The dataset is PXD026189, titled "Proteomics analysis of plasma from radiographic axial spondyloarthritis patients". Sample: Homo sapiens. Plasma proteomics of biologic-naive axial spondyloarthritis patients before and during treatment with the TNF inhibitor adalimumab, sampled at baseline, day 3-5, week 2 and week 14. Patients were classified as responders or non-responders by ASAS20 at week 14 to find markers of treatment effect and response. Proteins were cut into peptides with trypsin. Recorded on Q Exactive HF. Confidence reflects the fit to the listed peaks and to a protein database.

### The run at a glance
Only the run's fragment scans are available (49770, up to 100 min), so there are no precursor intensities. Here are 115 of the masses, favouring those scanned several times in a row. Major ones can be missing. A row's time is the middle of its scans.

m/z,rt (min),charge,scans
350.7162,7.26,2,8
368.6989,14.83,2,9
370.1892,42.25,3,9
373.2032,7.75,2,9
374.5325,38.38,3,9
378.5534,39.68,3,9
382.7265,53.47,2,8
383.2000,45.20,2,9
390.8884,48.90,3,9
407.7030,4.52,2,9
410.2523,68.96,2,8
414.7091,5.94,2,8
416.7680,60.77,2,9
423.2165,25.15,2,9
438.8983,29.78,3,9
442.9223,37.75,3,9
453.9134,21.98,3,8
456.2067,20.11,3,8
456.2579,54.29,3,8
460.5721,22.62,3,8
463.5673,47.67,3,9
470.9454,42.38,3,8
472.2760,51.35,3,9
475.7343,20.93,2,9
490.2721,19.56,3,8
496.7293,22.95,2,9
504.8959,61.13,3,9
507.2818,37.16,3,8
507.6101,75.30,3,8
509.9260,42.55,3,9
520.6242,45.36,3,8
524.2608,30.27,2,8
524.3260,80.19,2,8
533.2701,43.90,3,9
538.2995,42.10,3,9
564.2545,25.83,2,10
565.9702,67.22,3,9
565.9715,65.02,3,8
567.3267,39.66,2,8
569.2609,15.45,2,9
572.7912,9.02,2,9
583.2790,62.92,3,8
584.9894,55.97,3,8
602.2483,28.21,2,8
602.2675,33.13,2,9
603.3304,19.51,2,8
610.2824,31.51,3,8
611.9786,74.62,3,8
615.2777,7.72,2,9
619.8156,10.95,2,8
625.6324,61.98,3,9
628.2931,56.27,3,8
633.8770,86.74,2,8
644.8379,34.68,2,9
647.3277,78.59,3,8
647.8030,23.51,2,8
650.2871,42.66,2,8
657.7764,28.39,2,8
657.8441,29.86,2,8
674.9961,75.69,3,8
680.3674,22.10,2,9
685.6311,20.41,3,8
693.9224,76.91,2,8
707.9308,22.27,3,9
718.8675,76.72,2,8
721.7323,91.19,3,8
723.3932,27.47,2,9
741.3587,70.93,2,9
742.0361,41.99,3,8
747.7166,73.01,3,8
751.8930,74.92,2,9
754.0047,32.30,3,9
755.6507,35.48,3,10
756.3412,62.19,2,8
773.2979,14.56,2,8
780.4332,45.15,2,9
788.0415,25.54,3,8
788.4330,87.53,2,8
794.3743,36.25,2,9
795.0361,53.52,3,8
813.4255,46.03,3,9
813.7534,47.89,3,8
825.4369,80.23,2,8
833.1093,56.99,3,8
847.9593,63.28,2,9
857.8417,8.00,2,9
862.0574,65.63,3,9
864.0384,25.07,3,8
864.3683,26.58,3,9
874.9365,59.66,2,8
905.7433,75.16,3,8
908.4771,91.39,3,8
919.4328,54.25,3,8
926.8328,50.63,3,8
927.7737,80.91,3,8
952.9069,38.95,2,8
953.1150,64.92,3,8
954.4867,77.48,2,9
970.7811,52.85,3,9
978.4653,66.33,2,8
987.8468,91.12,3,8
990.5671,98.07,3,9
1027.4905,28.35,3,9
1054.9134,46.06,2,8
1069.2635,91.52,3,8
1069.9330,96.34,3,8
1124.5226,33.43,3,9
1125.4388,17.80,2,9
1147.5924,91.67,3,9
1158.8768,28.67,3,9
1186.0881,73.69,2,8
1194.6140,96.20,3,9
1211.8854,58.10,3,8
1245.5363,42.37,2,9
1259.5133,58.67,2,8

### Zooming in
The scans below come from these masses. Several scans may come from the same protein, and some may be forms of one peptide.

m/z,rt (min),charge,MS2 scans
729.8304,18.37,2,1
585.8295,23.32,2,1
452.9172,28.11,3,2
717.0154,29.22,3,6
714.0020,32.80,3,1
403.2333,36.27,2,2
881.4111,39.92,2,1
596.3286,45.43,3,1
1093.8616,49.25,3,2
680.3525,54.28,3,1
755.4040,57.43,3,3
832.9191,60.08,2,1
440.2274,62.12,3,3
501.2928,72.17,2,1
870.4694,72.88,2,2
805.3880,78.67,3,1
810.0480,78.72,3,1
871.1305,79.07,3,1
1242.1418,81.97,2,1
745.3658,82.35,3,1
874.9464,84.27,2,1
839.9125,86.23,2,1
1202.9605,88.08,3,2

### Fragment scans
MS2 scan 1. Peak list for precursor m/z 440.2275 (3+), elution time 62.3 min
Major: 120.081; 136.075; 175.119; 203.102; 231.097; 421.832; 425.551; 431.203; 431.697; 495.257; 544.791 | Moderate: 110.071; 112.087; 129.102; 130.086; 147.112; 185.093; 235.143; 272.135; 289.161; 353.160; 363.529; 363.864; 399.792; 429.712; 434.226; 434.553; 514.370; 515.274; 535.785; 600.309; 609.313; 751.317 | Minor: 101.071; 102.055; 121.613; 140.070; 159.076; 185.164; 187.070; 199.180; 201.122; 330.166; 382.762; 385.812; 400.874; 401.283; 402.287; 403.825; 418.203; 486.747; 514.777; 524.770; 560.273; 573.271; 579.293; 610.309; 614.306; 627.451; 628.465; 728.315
Peptide: TEVIPPLIENR and a calcium ion in place of two protons (+37.947 Da), position not fixed by the fragments (probable, 90%)
Source protein: Apolipoprotein B-100 (APOB, P04114)
Ions assigned:
544.791 y9^2+
203.102 a2
175.119 y1
231.097 b2
495.257 y8^2+
609.313 y10^2+
600.309 y10-18^2+
363.529 y9^3+
272.135 y2-17
434.226 parent-18^3+
535.785 y9-18^2+
289.161 y2
434.553 parent-17^3+
112.087 imm. R-17
429.712 y7-18^2+
330.166 b3
102.055 imm. E
486.747 y8-17^2+

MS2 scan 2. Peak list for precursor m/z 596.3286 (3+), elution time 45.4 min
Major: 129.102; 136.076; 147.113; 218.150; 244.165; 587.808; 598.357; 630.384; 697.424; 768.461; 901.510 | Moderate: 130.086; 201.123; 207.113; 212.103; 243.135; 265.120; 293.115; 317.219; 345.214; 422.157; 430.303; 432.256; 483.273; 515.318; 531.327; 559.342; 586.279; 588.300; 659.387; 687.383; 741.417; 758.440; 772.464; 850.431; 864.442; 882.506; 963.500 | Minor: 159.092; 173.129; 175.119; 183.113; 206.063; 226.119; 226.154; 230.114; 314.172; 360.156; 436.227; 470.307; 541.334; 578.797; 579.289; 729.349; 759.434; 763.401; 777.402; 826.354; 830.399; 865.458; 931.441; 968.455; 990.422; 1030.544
Peptide: AGVKLEVANM[+15.9949]QAELVAK (confident, 99%)
Source protein: Apolipoprotein B-100 (APOB, P04114)
Ions assigned:
129.102 y1-18
630.384 y6
147.113 y1
697.424 b7
218.150 y2
768.461 b8
598.357 b6
559.342 y5
758.440 y7
130.086 y1-17
430.303 y4
882.506 b9
741.417 y7-17
201.123 y2-17
317.219 y3
226.154 b5-18^2+
541.334 y5-18
314.172 internal AEL

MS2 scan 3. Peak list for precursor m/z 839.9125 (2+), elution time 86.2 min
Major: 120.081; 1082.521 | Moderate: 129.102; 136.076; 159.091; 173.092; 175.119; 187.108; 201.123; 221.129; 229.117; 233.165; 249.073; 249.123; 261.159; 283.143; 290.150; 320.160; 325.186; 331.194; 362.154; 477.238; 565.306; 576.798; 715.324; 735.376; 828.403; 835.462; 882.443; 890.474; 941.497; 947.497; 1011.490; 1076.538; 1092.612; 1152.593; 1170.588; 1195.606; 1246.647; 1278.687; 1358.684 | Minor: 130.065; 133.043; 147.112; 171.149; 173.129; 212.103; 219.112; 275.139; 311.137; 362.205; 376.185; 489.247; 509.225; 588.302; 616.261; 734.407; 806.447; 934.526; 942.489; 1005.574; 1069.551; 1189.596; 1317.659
Peptide: DKDQEVLLQTFLDD (confident, 99%)
Source protein: Apolipoprotein B-100 (APOB, P04114)
Ions assigned:
120.081 imm. F
828.403 b7
941.497 b8
715.324 b6
1152.593 b10-18
249.073 y2
362.154 y3
1170.588 b10
576.798 b10-18^2+
616.261 b5
1069.551 b9
376.185 internal FLD
1317.659 b11
362.205 internal TFL
509.225 y4

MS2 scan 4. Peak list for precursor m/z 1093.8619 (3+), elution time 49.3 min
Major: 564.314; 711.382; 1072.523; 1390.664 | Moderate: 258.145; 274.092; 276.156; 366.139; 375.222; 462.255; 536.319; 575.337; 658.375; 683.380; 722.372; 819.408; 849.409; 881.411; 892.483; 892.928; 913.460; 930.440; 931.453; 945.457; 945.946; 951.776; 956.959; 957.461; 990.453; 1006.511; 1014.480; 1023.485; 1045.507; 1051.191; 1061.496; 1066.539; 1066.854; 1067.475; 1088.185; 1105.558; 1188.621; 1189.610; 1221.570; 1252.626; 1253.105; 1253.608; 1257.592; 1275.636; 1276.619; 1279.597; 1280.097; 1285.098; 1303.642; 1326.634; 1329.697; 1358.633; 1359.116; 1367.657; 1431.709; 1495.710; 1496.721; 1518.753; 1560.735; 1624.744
Peptide: VLVDHFGYTKDDKHEQDM[+15.9949]VNGIM[+15.9949]LSVEK (confident, 99%)
Source protein: Apolipoprotein B-100 (APOB, P04114)
Ions assigned:
1072.523 parent-64^3+
1390.664 b12
711.382 b6
564.314 b5
1088.185 parent-17^3+
1014.480 b17^2+
462.255 y4
1518.753 b13
1253.608 y22-64^2+ isotope
276.156 y2
892.928 b15^2+
536.319 a5
945.457 y16^2+
1252.626 y11
1285.098 y22^2+
819.408 b14-18^2+
1280.097 b22^2+ isotope
931.453 b8
881.411 y15^2+
1006.511 y9
258.145 y2-18
1188.621 y11-64
957.461 b16^2+ isotope
1275.636 b11
722.372 y6
849.409 y15-64^2+
892.483 y8
913.460 b8-18
1253.105 y22-64^2+
1326.634 y23-64^2+
1431.709 y13-64
375.222 y3
1358.633 y23^2+
575.337 y5
1367.657 y12
1496.721 y13 isotope
1279.597 b22^2+
1495.710 y13
1624.744 y14
956.959 b16^2+
658.375 y6-64

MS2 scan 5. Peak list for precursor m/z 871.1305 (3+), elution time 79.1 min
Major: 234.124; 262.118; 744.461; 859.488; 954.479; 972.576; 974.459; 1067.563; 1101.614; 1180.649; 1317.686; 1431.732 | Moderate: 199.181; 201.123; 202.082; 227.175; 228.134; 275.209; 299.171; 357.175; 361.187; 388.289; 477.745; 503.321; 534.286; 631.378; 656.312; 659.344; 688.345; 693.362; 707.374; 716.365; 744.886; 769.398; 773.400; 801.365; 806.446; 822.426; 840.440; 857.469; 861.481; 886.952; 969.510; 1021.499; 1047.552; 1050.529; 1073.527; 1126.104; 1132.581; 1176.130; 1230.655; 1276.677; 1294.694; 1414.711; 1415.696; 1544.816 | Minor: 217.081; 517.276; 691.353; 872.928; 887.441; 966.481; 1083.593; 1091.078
Peptide: NFVASHIANILNSEELDIQDLKK (confident, 99%)
Source protein: Apolipoprotein B-100 (APOB, P04114)
Ions assigned:
1067.563 b10
954.479 b9
234.124 a2
1431.732 y12
859.488 y7
1101.614 y9
262.118 b2
1317.686 y11
744.461 y6
972.576 y8
1180.649 b11
361.187 b3
1230.655 y10
840.440 b8
769.398 b7
631.378 y5
1414.711 y12-17
477.745 b9^2+
199.181 internal IL-28
227.175 internal IL
534.286 b10^2+
1544.816 y13
503.321 y4
1126.104 y20^2+
1294.694 b12
275.209 y2
656.312 b6
228.134 internal NI
388.289 y3
357.175 internal DIQ
707.374 y12-18^2+
1050.529 b10-17
299.171 internal IAN
659.344 y11^2+
716.365 y12^2+
1276.677 b12-18
822.426 b8-18
202.082 internal NS
1083.593 y9-18
217.081 internal SE

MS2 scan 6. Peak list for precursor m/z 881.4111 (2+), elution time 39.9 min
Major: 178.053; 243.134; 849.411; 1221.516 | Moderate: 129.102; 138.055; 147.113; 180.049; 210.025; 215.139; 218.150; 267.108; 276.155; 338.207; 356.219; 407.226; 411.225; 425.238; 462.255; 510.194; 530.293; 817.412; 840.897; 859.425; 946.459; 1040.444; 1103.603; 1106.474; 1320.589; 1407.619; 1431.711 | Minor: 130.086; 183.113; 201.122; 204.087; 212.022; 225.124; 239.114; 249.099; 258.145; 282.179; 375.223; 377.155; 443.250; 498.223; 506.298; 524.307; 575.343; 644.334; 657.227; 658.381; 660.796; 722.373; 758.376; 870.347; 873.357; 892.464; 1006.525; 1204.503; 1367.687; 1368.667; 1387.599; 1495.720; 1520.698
Against scan 4, this peptide measures about 1517.76 Da lighter. Recurring here: scan 4's y2, y3, y4, y5, y6, y9 and y13.
Peptide: HEQDM[+15.9949]VNGIM[+15.9949]LSVEK (confident, 99%)
Source protein: Apolipoprotein B-100 (APOB, P04114)
Ions assigned:
849.411 parent-64^2+
267.108 b2
510.194 b4
147.113 y1
462.255 y4
1040.444 b9
129.102 y1-18
276.155 y2
1431.711 y13-64
377.155 b3-18
258.145 y2-18
239.114 a2
1495.720 y13
870.347 b7
575.343 y5
657.227 b5
130.086 y1-17
1006.525 y9
249.099 b2-18
722.373 y6
375.223 y3
1387.599 b12

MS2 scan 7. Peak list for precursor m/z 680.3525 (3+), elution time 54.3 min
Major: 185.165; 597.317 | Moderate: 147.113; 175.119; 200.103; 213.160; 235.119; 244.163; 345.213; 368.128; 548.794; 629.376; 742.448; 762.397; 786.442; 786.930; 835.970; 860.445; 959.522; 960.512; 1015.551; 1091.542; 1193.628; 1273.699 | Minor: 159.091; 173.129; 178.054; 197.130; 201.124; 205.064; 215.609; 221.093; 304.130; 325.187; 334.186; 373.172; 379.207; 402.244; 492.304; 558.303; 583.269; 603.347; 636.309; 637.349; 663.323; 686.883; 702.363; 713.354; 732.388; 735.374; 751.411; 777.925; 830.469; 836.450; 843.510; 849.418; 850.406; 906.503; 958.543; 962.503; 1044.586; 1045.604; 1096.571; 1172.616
Peptide: YGM[+15.9949]VAQVTQTLKLEDTPK picked at isotope +1 (possible, 45%) or YGM[+15.9949]VAQ[+0.9840]VTQTLKLEDTPK (possible, 45%)
Source protein: Apolipoprotein B-100 (APOB, P04114)
Ions assigned (top candidate):
368.128 b3
786.442 y14^2+
244.163 y2
1273.699 y11
147.113 y1
835.970 y15^2+
345.213 y3
1044.586 y9
304.130 b3-64
702.363 y6
221.093 b2
830.469 y7
777.925 y14-17^2+
686.883 y12^2+
637.349 y11^2+

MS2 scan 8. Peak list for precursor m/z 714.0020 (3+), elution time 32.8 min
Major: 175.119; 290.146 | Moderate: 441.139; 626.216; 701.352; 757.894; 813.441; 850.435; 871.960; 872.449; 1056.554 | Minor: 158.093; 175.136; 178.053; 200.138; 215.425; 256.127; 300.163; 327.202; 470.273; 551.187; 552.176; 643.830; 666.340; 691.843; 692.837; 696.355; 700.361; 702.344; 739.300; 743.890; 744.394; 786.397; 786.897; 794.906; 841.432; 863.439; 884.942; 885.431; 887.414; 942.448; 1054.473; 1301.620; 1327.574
Peptide: KGNVATEISTERDLGQC[+47.9847]DR (probable, 90%)
Source protein: Apolipoprotein B-100 (APOB, P04114)
Ions assigned:
175.119 y1
290.146 y2
701.352 b13^2+
441.139 y3
850.435 b16^2+
757.894 b14^2+
813.441 b8
626.216 y5
643.830 b12^2+
700.361 b7
841.432 b16-18^2+
551.187 y4-18
470.273 b5
786.897 b15^2+ isotope
692.837 b13-17^2+
786.397 b15^2+
739.300 y6
1327.574 y11
552.176 y4-17
158.093 y1-17
300.163 b3

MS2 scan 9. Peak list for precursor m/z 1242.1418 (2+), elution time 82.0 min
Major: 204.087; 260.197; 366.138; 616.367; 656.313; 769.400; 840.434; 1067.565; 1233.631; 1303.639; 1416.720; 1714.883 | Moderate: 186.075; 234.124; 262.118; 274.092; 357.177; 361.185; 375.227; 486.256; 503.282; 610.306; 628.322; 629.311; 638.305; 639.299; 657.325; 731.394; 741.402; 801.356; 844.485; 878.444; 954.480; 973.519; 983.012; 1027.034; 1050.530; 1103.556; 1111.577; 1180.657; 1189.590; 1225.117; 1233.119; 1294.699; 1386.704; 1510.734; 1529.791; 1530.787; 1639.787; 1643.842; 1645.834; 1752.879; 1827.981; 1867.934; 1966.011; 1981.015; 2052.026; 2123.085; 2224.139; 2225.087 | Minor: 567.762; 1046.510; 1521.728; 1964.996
Against scan 5, the neutral mass is about 128.10 Da lighter. Shared peaks include scan 5's b3, b6, b7, b8, b9, b10, b11 and b12. Moved by the same mass: that scan's y4 to 375.227 (y3 here), y5 to 503.282 (y4 here), y6 to 616.367 (y5 here), y7 to 731.394 (y6 here), y8 to 844.485 (y7 here).
Peptide: NFVASHIANILNSEELDIQDLK (confident, 99%)
Source protein: Apolipoprotein B-100 (APOB, P04114)
Ions assigned:
1714.883 y15
769.400 b7
1067.565 b10
1416.720 y12
656.313 b6
616.367 y5
1233.631 parent-17^2+
260.197 y2
840.434 b8
1303.639 y11
503.282 y4
1867.934 b17
1180.657 b11
1643.842 y14
638.305 b6-18
731.394 y6
1827.981 y16
361.185 b3
954.480 b9
1189.590 y10
262.118 b2
628.322 a6
1294.699 b12
973.519 y8
844.485 y7
741.402 a7
375.227 y3
1981.015 b18
1530.787 y13 isotope
639.299 b6-17
1966.011 y17 isotope
1529.791 y13
1103.556 b20-18^2+
983.012 y17^2+
234.124 a2
1639.787 b15
1233.119 parent-18^2+
1050.530 b10-17
2052.026 y18
1752.879 b16
1111.577 y20^2+
486.256 y4-17
2123.085 y19
357.177 internal DIQ
1046.510 b19-17^2+
1964.996 y17

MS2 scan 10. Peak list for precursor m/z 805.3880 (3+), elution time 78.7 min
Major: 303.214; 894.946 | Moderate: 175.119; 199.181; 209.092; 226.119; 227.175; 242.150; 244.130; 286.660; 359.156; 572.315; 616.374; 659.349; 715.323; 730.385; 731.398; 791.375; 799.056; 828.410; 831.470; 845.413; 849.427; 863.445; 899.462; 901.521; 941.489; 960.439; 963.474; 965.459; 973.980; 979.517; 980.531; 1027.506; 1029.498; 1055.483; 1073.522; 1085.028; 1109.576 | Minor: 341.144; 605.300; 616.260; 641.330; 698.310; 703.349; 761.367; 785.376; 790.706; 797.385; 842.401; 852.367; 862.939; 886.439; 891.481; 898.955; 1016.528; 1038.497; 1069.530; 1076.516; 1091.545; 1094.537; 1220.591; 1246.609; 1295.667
Peptide: no peptide assigned

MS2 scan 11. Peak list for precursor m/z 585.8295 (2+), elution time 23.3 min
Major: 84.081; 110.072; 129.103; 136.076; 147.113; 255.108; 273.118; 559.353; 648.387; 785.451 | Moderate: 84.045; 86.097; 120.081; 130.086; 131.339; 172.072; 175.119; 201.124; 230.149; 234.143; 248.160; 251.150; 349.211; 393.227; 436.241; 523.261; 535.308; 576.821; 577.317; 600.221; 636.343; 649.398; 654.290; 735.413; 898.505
Peptide: GNTLHLVSTTK (confident, 99%)
Source protein: Apolipoprotein B-100 (APOB, P04114)
Ions assigned:
129.103 y1-18
785.451 y7
147.113 y1
110.072 imm. H
648.387 y6
255.108 b3-18
273.118 b3
84.081 imm. K-17
535.308 y5
130.086 y1-17
577.317 parent-17^2+
248.160 y2
735.413 b7
86.097 imm. L/I
523.261 b5
349.211 y3
436.241 y4
576.821 parent-18^2+
636.343 b6
251.150 internal LH
393.227 y7^2+
172.072 b2
230.149 y2-18

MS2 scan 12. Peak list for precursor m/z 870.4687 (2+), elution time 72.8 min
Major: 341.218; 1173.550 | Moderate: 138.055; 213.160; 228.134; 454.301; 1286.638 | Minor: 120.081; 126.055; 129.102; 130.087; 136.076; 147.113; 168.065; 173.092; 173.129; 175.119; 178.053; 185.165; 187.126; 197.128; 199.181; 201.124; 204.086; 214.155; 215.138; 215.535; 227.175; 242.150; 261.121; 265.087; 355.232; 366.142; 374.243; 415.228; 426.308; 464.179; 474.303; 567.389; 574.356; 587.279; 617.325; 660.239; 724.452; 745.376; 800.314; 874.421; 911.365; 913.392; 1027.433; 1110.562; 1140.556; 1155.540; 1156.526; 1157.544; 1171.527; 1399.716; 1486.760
Peptide: IVQILPW[+15.9949]EQNEQVK (likely, 70%) or IVQILP[+15.9949]WEQNEQVK (unlikely, 5%) or none of these (unlikely, 25%)
Source protein: Apolipoprotein B-100 (APOB, P04114), if the peptide is right
Ions assigned (top candidate):
1173.550 y9
341.218 b3
454.301 b4
1286.638 y10
228.134 internal VQ
213.160 b2
185.165 a2
129.102 y1-18
242.150 internal QI
214.155 internal QI-28
1156.526 y9-17
147.113 y1
355.232 internal QIL
426.308 a4
1399.716 y11
587.279 y9^2+
567.389 b5
227.175 internal IL
874.421 y7
1155.540 y9-18
800.314 internal PW[+15.9949]EQNE
617.325 y5
745.376 y6
130.087 y1-17
374.243 y3
199.181 internal IL-28

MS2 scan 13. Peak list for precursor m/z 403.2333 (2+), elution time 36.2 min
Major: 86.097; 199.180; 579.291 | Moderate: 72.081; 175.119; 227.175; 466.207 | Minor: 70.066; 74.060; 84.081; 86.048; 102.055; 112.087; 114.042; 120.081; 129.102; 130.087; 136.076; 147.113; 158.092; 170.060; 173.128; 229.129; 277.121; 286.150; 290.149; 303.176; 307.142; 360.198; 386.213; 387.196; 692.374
Peptide: LLLM[+31.9898]GAR (probable, 90%)
Source protein: Apolipoprotein B-100 (APOB, P04114)
Ions assigned:
86.097 imm. L/I
199.180 a2
579.291 y5
227.175 b2
466.207 y4
175.119 y1
303.176 y3
692.374 y6
290.149 y5^2+
277.121 internal LM[+31.9898]
286.150 y3-17
158.092 y1-17
229.129 y2-17
112.087 imm. R-17

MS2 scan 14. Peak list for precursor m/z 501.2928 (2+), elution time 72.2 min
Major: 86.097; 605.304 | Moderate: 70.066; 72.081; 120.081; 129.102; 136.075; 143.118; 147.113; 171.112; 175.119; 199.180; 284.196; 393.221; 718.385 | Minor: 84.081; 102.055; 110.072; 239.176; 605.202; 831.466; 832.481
Peptide: GIIIPDFAR (confident, 99%)
Source protein: Apolipoprotein B-100 (APOB, P04114)
Ions assigned:
86.097 imm. L/I
605.304 y5
284.196 b3
143.118 a2
70.066 imm. P
171.112 b2
120.081 imm. F
718.385 y6
393.221 y3
175.119 y1
831.466 y7

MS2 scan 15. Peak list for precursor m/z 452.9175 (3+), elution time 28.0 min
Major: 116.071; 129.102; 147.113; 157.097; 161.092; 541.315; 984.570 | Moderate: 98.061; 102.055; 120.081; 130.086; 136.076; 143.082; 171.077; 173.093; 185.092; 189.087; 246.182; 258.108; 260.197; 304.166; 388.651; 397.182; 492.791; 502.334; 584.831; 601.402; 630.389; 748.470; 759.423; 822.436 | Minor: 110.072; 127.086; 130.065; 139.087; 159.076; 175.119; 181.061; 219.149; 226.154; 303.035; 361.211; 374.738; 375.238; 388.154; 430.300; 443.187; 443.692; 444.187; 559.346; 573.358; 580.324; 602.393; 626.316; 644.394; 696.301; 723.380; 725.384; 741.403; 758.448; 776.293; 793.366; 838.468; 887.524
Peptide: STSPPKQ[+0.9840]AEAVLK (confident, 99%)
Source protein: Apolipoprotein B-100 (APOB, P04114)
Ions assigned:
129.102 y1-18
541.315 y10^2+
984.570 y9
147.113 y1
157.097 internal SP-28
161.092 a2
171.077 b2-18
492.791 y9^2+
189.087 b2
260.197 y2
185.092 internal SP
130.086 y1-17
584.831 y11^2+
759.423 y7
258.108 b3-18
102.055 imm. E
226.154 internal PK
430.300 y4
887.524 y8
626.316 internal PKQ[+0.9840]AEA
559.346 y5
361.211 y10^3+

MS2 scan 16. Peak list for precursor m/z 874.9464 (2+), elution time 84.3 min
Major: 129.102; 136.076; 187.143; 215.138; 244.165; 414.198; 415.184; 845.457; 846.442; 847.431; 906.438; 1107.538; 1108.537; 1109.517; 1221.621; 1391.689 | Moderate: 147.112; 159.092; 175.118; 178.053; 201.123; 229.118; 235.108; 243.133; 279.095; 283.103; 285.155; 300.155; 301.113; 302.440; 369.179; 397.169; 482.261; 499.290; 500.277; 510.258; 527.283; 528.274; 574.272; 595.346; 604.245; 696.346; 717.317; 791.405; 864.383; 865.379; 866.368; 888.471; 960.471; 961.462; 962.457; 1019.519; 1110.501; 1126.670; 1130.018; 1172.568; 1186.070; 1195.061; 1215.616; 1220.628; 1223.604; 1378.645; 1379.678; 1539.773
Peptide: IEGNLIFDPN[+0.9840]NYLPK picked at isotope +1 (probable, 85%) or none of these (unlikely, 15%)
Source protein: Apolipoprotein B-100 (APOB, P04114)
Ions assigned:
846.442 y7
136.076 imm. Y
244.165 y2
1108.537 y9
215.138 a2
129.102 y1-18
414.198 b4
1221.621 y10
243.133 b2
300.155 b3
510.258 b5-17
147.112 y1
527.283 b5
285.155 internal GNL
962.457 y8 isotope
397.169 b4-17
499.290 a5
961.462 y8
283.103 internal EGN-18
301.113 internal EGN

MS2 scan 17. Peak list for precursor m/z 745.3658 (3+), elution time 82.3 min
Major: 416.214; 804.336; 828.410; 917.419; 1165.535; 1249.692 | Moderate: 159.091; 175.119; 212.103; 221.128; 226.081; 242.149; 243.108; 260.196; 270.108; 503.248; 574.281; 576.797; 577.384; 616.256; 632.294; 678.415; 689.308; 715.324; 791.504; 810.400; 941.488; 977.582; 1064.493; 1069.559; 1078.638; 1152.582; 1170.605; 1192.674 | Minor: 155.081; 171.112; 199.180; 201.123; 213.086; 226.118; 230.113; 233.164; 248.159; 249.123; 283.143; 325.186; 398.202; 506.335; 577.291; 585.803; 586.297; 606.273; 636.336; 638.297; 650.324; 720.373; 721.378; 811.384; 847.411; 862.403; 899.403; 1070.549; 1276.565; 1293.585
Relative to scan 3, this peptide measures about 555.27 Da heavier. The peaks in common include scan 3's b5, b6, b7, b8, b9 and b10. Shifted by that mass: scan 3's y2 to 804.336 (y8 here), y3 to 917.419 (y9 here), y4 to 1064.493 (y10 here).
Peptide: DKDQEVLLQTFLDDASPGDK (confident, 99%)
Source protein: Apolipoprotein B-100 (APOB, P04114)
Ions assigned:
416.214 y4
804.336 y8
917.419 y9
828.410 b7
1165.535 y11
941.488 b8
715.324 b6
1064.493 y10
689.308 y7
574.281 y6
503.248 y5
1152.582 b10-18
242.149 internal LQ
810.400 b7-18
1069.559 b9
616.256 b5
1170.605 b10
221.128 internal TF-28
270.108 internal PGD
212.103 internal QT-18
576.797 b10-18^2+
811.384 b7-17
226.118 b2-18
1276.565 y12-17
398.202 y4-18
638.297 y12-18^2+
230.113 internal QT
585.803 b10^2+
577.291 b10-17^2+
1293.585 y12
249.123 internal TF
155.081 internal PG
899.403 y9-18

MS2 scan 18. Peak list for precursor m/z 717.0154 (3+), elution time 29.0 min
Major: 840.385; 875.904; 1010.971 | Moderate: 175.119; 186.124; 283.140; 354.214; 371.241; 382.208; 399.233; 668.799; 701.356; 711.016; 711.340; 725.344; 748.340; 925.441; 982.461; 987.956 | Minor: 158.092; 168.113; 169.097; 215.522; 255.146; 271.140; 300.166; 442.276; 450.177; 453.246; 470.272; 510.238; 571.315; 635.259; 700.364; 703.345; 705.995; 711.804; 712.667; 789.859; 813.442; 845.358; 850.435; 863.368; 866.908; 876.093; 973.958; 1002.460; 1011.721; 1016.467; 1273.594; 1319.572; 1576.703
Compared with scan 8, this peptide measures about 9.04 Da heavier. Recurring here: scan 8's b3, b5, b7, b8, b13^2+, b16^2+ and y1. Shifted by that mass: that scan's y3 to 450.177, y5 to 635.259, y6 to 748.340.
Peptide: KGNVATEISTERDLGQC[+57.0215]DR (confident, 99%)
Source protein: Apolipoprotein B-100 (APOB, P04114)
Ions assigned:
1010.971 y18^2+
875.904 y15^2+
840.385 y14^2+
175.119 y1
711.340 parent-17^3+
925.441 y16^2+
982.461 y17^2+
748.340 y6
371.241 a4
283.140 b3-17
725.344 y12^2+
382.208 b4-17
711.016 parent-18^3+
987.956 b18^2+
186.124 b2
399.233 b4
701.356 b13^2+
668.799 y11^2+
470.272 b5
789.859 y13^2+
700.364 b7
863.368 y7
635.259 y5
168.113 b2-18
300.166 b3
510.238 y8^2+
866.908 y15-18^2+
973.958 y17-17^2+
453.246 b5-17
1319.572 y11-17
850.435 b16^2+
813.442 b8
442.276 a5
845.358 y7-18
158.092 y1-17
450.177 y3
271.140 internal GNV
571.315 b6
169.097 b2-17

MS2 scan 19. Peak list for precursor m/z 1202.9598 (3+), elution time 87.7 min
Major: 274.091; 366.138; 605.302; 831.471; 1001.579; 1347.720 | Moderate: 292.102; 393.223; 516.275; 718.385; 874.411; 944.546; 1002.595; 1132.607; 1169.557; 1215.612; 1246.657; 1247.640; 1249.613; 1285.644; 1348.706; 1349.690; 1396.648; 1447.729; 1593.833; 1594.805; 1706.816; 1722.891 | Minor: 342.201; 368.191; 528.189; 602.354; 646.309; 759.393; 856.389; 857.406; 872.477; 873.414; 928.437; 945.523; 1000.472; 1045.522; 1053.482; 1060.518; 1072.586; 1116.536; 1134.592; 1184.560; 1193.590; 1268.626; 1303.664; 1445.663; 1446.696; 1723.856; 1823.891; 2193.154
Peptide: LEVANM[+15.9949]QAELVAKPSVSVEFVTN[+0.9840]MGIIIPDFAR picked at isotope +1 (likely, 70%) or LEVAN[+0.9840]M[+15.9949]QAELVAKPSVSVEFVTNMGIIIPDFAR picked at isotope +1 (unlikely, 10%) or none of these (unlikely, 20%)
Source protein: Apolipoprotein B-100 (APOB, P04114), if the peptide is right
Ions assigned (top candidate):
605.302 y5
1001.579 y9
831.471 y7
718.385 y6
1348.706 y12
874.411 b8 isotope
1247.640 y11
1132.607 y10
944.546 y8
393.223 y3
1285.644 b12
1594.805 y14
1706.816 y15-17
873.414 b8
1268.626 b12-17
1723.856 y15
2193.154 y20
342.201 b3
856.389 b8-17

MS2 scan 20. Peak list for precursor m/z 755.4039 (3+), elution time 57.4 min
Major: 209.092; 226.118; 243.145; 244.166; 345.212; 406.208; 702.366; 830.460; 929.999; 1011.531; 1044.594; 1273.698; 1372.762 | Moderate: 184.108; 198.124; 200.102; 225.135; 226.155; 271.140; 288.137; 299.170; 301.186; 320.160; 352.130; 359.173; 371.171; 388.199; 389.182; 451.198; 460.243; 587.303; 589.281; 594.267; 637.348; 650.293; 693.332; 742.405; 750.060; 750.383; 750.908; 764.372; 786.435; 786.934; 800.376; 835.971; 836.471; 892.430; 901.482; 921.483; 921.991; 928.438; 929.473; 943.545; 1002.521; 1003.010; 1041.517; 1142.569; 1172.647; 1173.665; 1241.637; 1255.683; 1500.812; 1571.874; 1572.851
Peptide: NKYGMVAQVTQTLKLEDTPK (confident, 99%)
Source protein: Apolipoprotein B-100 (APOB, P04114)
Ions assigned:
1011.531 y18^2+
226.118 b2-17
243.145 b2
1273.698 y11
929.999 y17^2+
406.208 b3
244.166 y2
345.212 y3
702.366 y6
1044.594 y9
830.460 y7
1372.762 y12
786.934 y14^2+ isotope
786.435 y14^2+
836.471 y15^2+ isotope
1172.647 y10
388.199 b3-18
835.971 y15^2+
1571.874 y14
892.430 b8
589.281 y5
943.545 y8
225.135 b2-18
1500.812 y13
352.130 internal YGM
693.332 b6
299.170 internal VAQ
389.182 b3-17
1003.010 y18-17^2+
460.243 y4
594.267 b5
288.137 internal GMV
921.991 y17-17^2+ isotope
200.102 internal AQ
901.482 y16^2+
226.155 y2-18
1255.683 y11-18
451.198 internal YGMV
742.405 y13-17^2+
764.372 b7
1002.521 b18-17^2+
750.908 y13^2+
637.348 y11^2+
359.173 internal GMVA
921.483 y17-17^2+

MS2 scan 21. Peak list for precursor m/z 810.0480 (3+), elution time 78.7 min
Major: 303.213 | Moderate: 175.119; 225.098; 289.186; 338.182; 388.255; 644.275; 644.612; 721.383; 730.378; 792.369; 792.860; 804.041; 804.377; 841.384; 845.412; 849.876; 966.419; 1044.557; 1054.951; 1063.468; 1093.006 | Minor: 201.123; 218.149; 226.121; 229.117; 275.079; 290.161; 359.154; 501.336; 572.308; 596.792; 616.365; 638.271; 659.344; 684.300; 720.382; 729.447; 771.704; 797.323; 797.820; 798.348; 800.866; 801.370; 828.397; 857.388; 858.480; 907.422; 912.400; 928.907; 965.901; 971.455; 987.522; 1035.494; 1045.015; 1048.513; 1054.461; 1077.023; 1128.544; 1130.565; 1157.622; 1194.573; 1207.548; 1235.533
Peptide: DKDQEVLLQTFLDDASPGDKR plus a calcium ion in place of two protons (+37.947 Da), site not determined (probable, 90%)
Source protein: Apolipoprotein B-100 (APOB, P04114)
Ions assigned:
303.213 y2
1063.468 b19^2+
175.119 y1
804.377 parent-17^3+
845.412 y8
804.041 parent-18^3+
730.378 y7
1054.951 b19-17^2+
792.369 b13^2+
849.876 b14^2+
1093.006 y19^2+
1054.461 b19-18^2+
226.121 b2-18
928.907 b16^2+
572.308 y5
771.704 y20^3+
201.123 internal EV-28
1035.494 y18^2+
801.370 y14^2+ isotope
659.344 y6
971.455 y17^2+
828.397 b7
359.154 b3
800.866 y14^2+
229.117 internal EV

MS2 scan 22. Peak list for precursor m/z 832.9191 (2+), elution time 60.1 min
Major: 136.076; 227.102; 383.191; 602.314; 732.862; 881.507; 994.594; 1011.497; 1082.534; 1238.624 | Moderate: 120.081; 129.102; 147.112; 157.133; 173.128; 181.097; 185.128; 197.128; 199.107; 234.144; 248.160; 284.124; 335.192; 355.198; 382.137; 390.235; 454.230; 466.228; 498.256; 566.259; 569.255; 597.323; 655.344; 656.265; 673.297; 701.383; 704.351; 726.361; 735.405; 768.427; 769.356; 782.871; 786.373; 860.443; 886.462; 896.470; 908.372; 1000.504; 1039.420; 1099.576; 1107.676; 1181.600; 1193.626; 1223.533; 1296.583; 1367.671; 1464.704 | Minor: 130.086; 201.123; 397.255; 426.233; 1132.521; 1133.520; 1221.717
Peptide: ALYW[+31.9898]VNGQVPDGVSK (probable, 85%) or none of these (unlikely, 15%)
Source protein: Apolipoprotein B-100 (APOB, P04114)
Ions assigned:
602.314 y6
136.076 imm. Y
1000.504 y10
129.102 y1-18
886.462 y9
147.112 y1
1099.576 y11
566.259 b4
234.144 y2
701.383 y7
390.235 y4
157.133 a2
185.128 b2
130.086 y1-17

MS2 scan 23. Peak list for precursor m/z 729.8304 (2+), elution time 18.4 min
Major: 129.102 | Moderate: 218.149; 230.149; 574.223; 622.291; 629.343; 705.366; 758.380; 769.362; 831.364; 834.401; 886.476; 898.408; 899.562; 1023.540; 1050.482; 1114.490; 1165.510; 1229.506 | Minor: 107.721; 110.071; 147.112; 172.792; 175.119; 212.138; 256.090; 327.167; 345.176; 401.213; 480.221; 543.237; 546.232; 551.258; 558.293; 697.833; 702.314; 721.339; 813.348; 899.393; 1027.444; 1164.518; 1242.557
Peptide: TKN[+0.9840]SEEFAAAM[+15.9949]SR (confident, 99%)
Source protein: Apolipoprotein B-100 (APOB, P04114)
Ions assigned:
1165.510 y11-64
230.149 b2
1229.506 y11
769.362 y7
1114.490 y10
622.291 y6
898.408 y8
1050.482 b10
834.401 y8-64
705.366 y7-64
327.167 b3-18
551.258 y5
1027.444 y9
480.221 y4
345.176 b3
175.119 y1
697.833 parent-64^2+
212.138 b2-18
558.293 y6-64
543.237 b5-18

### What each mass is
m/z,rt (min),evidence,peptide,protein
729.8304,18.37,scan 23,TKN[+0.9840]SEEFAAAM[+15.9949]SR,APOB
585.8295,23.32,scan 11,GNTLHLVSTTK,APOB
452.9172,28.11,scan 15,STSPPKQ[+0.9840]AEAVLK,APOB
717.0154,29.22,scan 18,KGNVATEISTERDLGQC[+57.0215]DR,APOB
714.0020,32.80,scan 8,KGNVATEISTERDLGQC[+47.9847]DR,APOB
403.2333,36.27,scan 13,LLLM[+31.9898]GAR,APOB
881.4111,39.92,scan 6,HEQDM[+15.9949]VNGIM[+15.9949]LSVEK,APOB
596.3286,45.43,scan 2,AGVKLEVANM[+15.9949]QAELVAK,APOB
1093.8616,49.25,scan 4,VLVDHFGYTKDDKHEQDM[+15.9949]VNGIM[+15.9949]LSVEK,APOB
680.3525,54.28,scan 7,YGM[+15.9949]VAQVTQTLKLEDTPK picked at isotope +1 (uncertain),APOB
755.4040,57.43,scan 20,NKYGMVAQVTQTLKLEDTPK,APOB
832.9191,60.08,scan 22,ALYW[+31.9898]VNGQVPDGVSK,APOB
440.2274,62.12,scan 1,"TEVIPPLIENR plus a calcium ion in place of two protons (+37.947 Da), site not determined",APOB
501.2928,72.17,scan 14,GIIIPDFAR,APOB
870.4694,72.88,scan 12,IVQILPW[+15.9949]EQNEQVK (uncertain),"APOB, if the peptide is right"
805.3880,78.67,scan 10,no label,-
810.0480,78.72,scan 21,"DKDQEVLLQTFLDDASPGDKR and a calcium ion in place of two protons (+37.947 Da), position not fixed by the fragments",APOB
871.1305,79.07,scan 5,NFVASHIANILNSEELDIQDLKK,APOB
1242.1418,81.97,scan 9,NFVASHIANILNSEELDIQDLK,APOB
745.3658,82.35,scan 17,DKDQEVLLQTFLDDASPGDK,APOB
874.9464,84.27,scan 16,IEGNLIFDPN[+0.9840]NYLPK picked at isotope +1,APOB
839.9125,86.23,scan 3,DKDQEVLLQTFLDD,APOB
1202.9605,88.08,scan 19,LEVANM[+15.9949]QAELVAKPSVSVEFVTN[+0.9840]MGIIIPDFAR picked at isotope +1 (uncertain),"APOB, if the peptide is right"

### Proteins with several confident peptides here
- Scans 1, 2, 3, 4, 5, 6, 7, 8, 9, 11, 13, 14, 15, 16, 17, 18, 20, 21, 22 and 23: 19 peptides of Apolipoprotein B-100 (APOB, P04114). These scans cover residues 116-128, 196-214, 274-293, 315-327, 538-558, 591-613, 655-669, 718-760, 798-804, 860-876, 888-896 and 939-960 of its 4563 residues. Scans 12 and 19 may belong here too.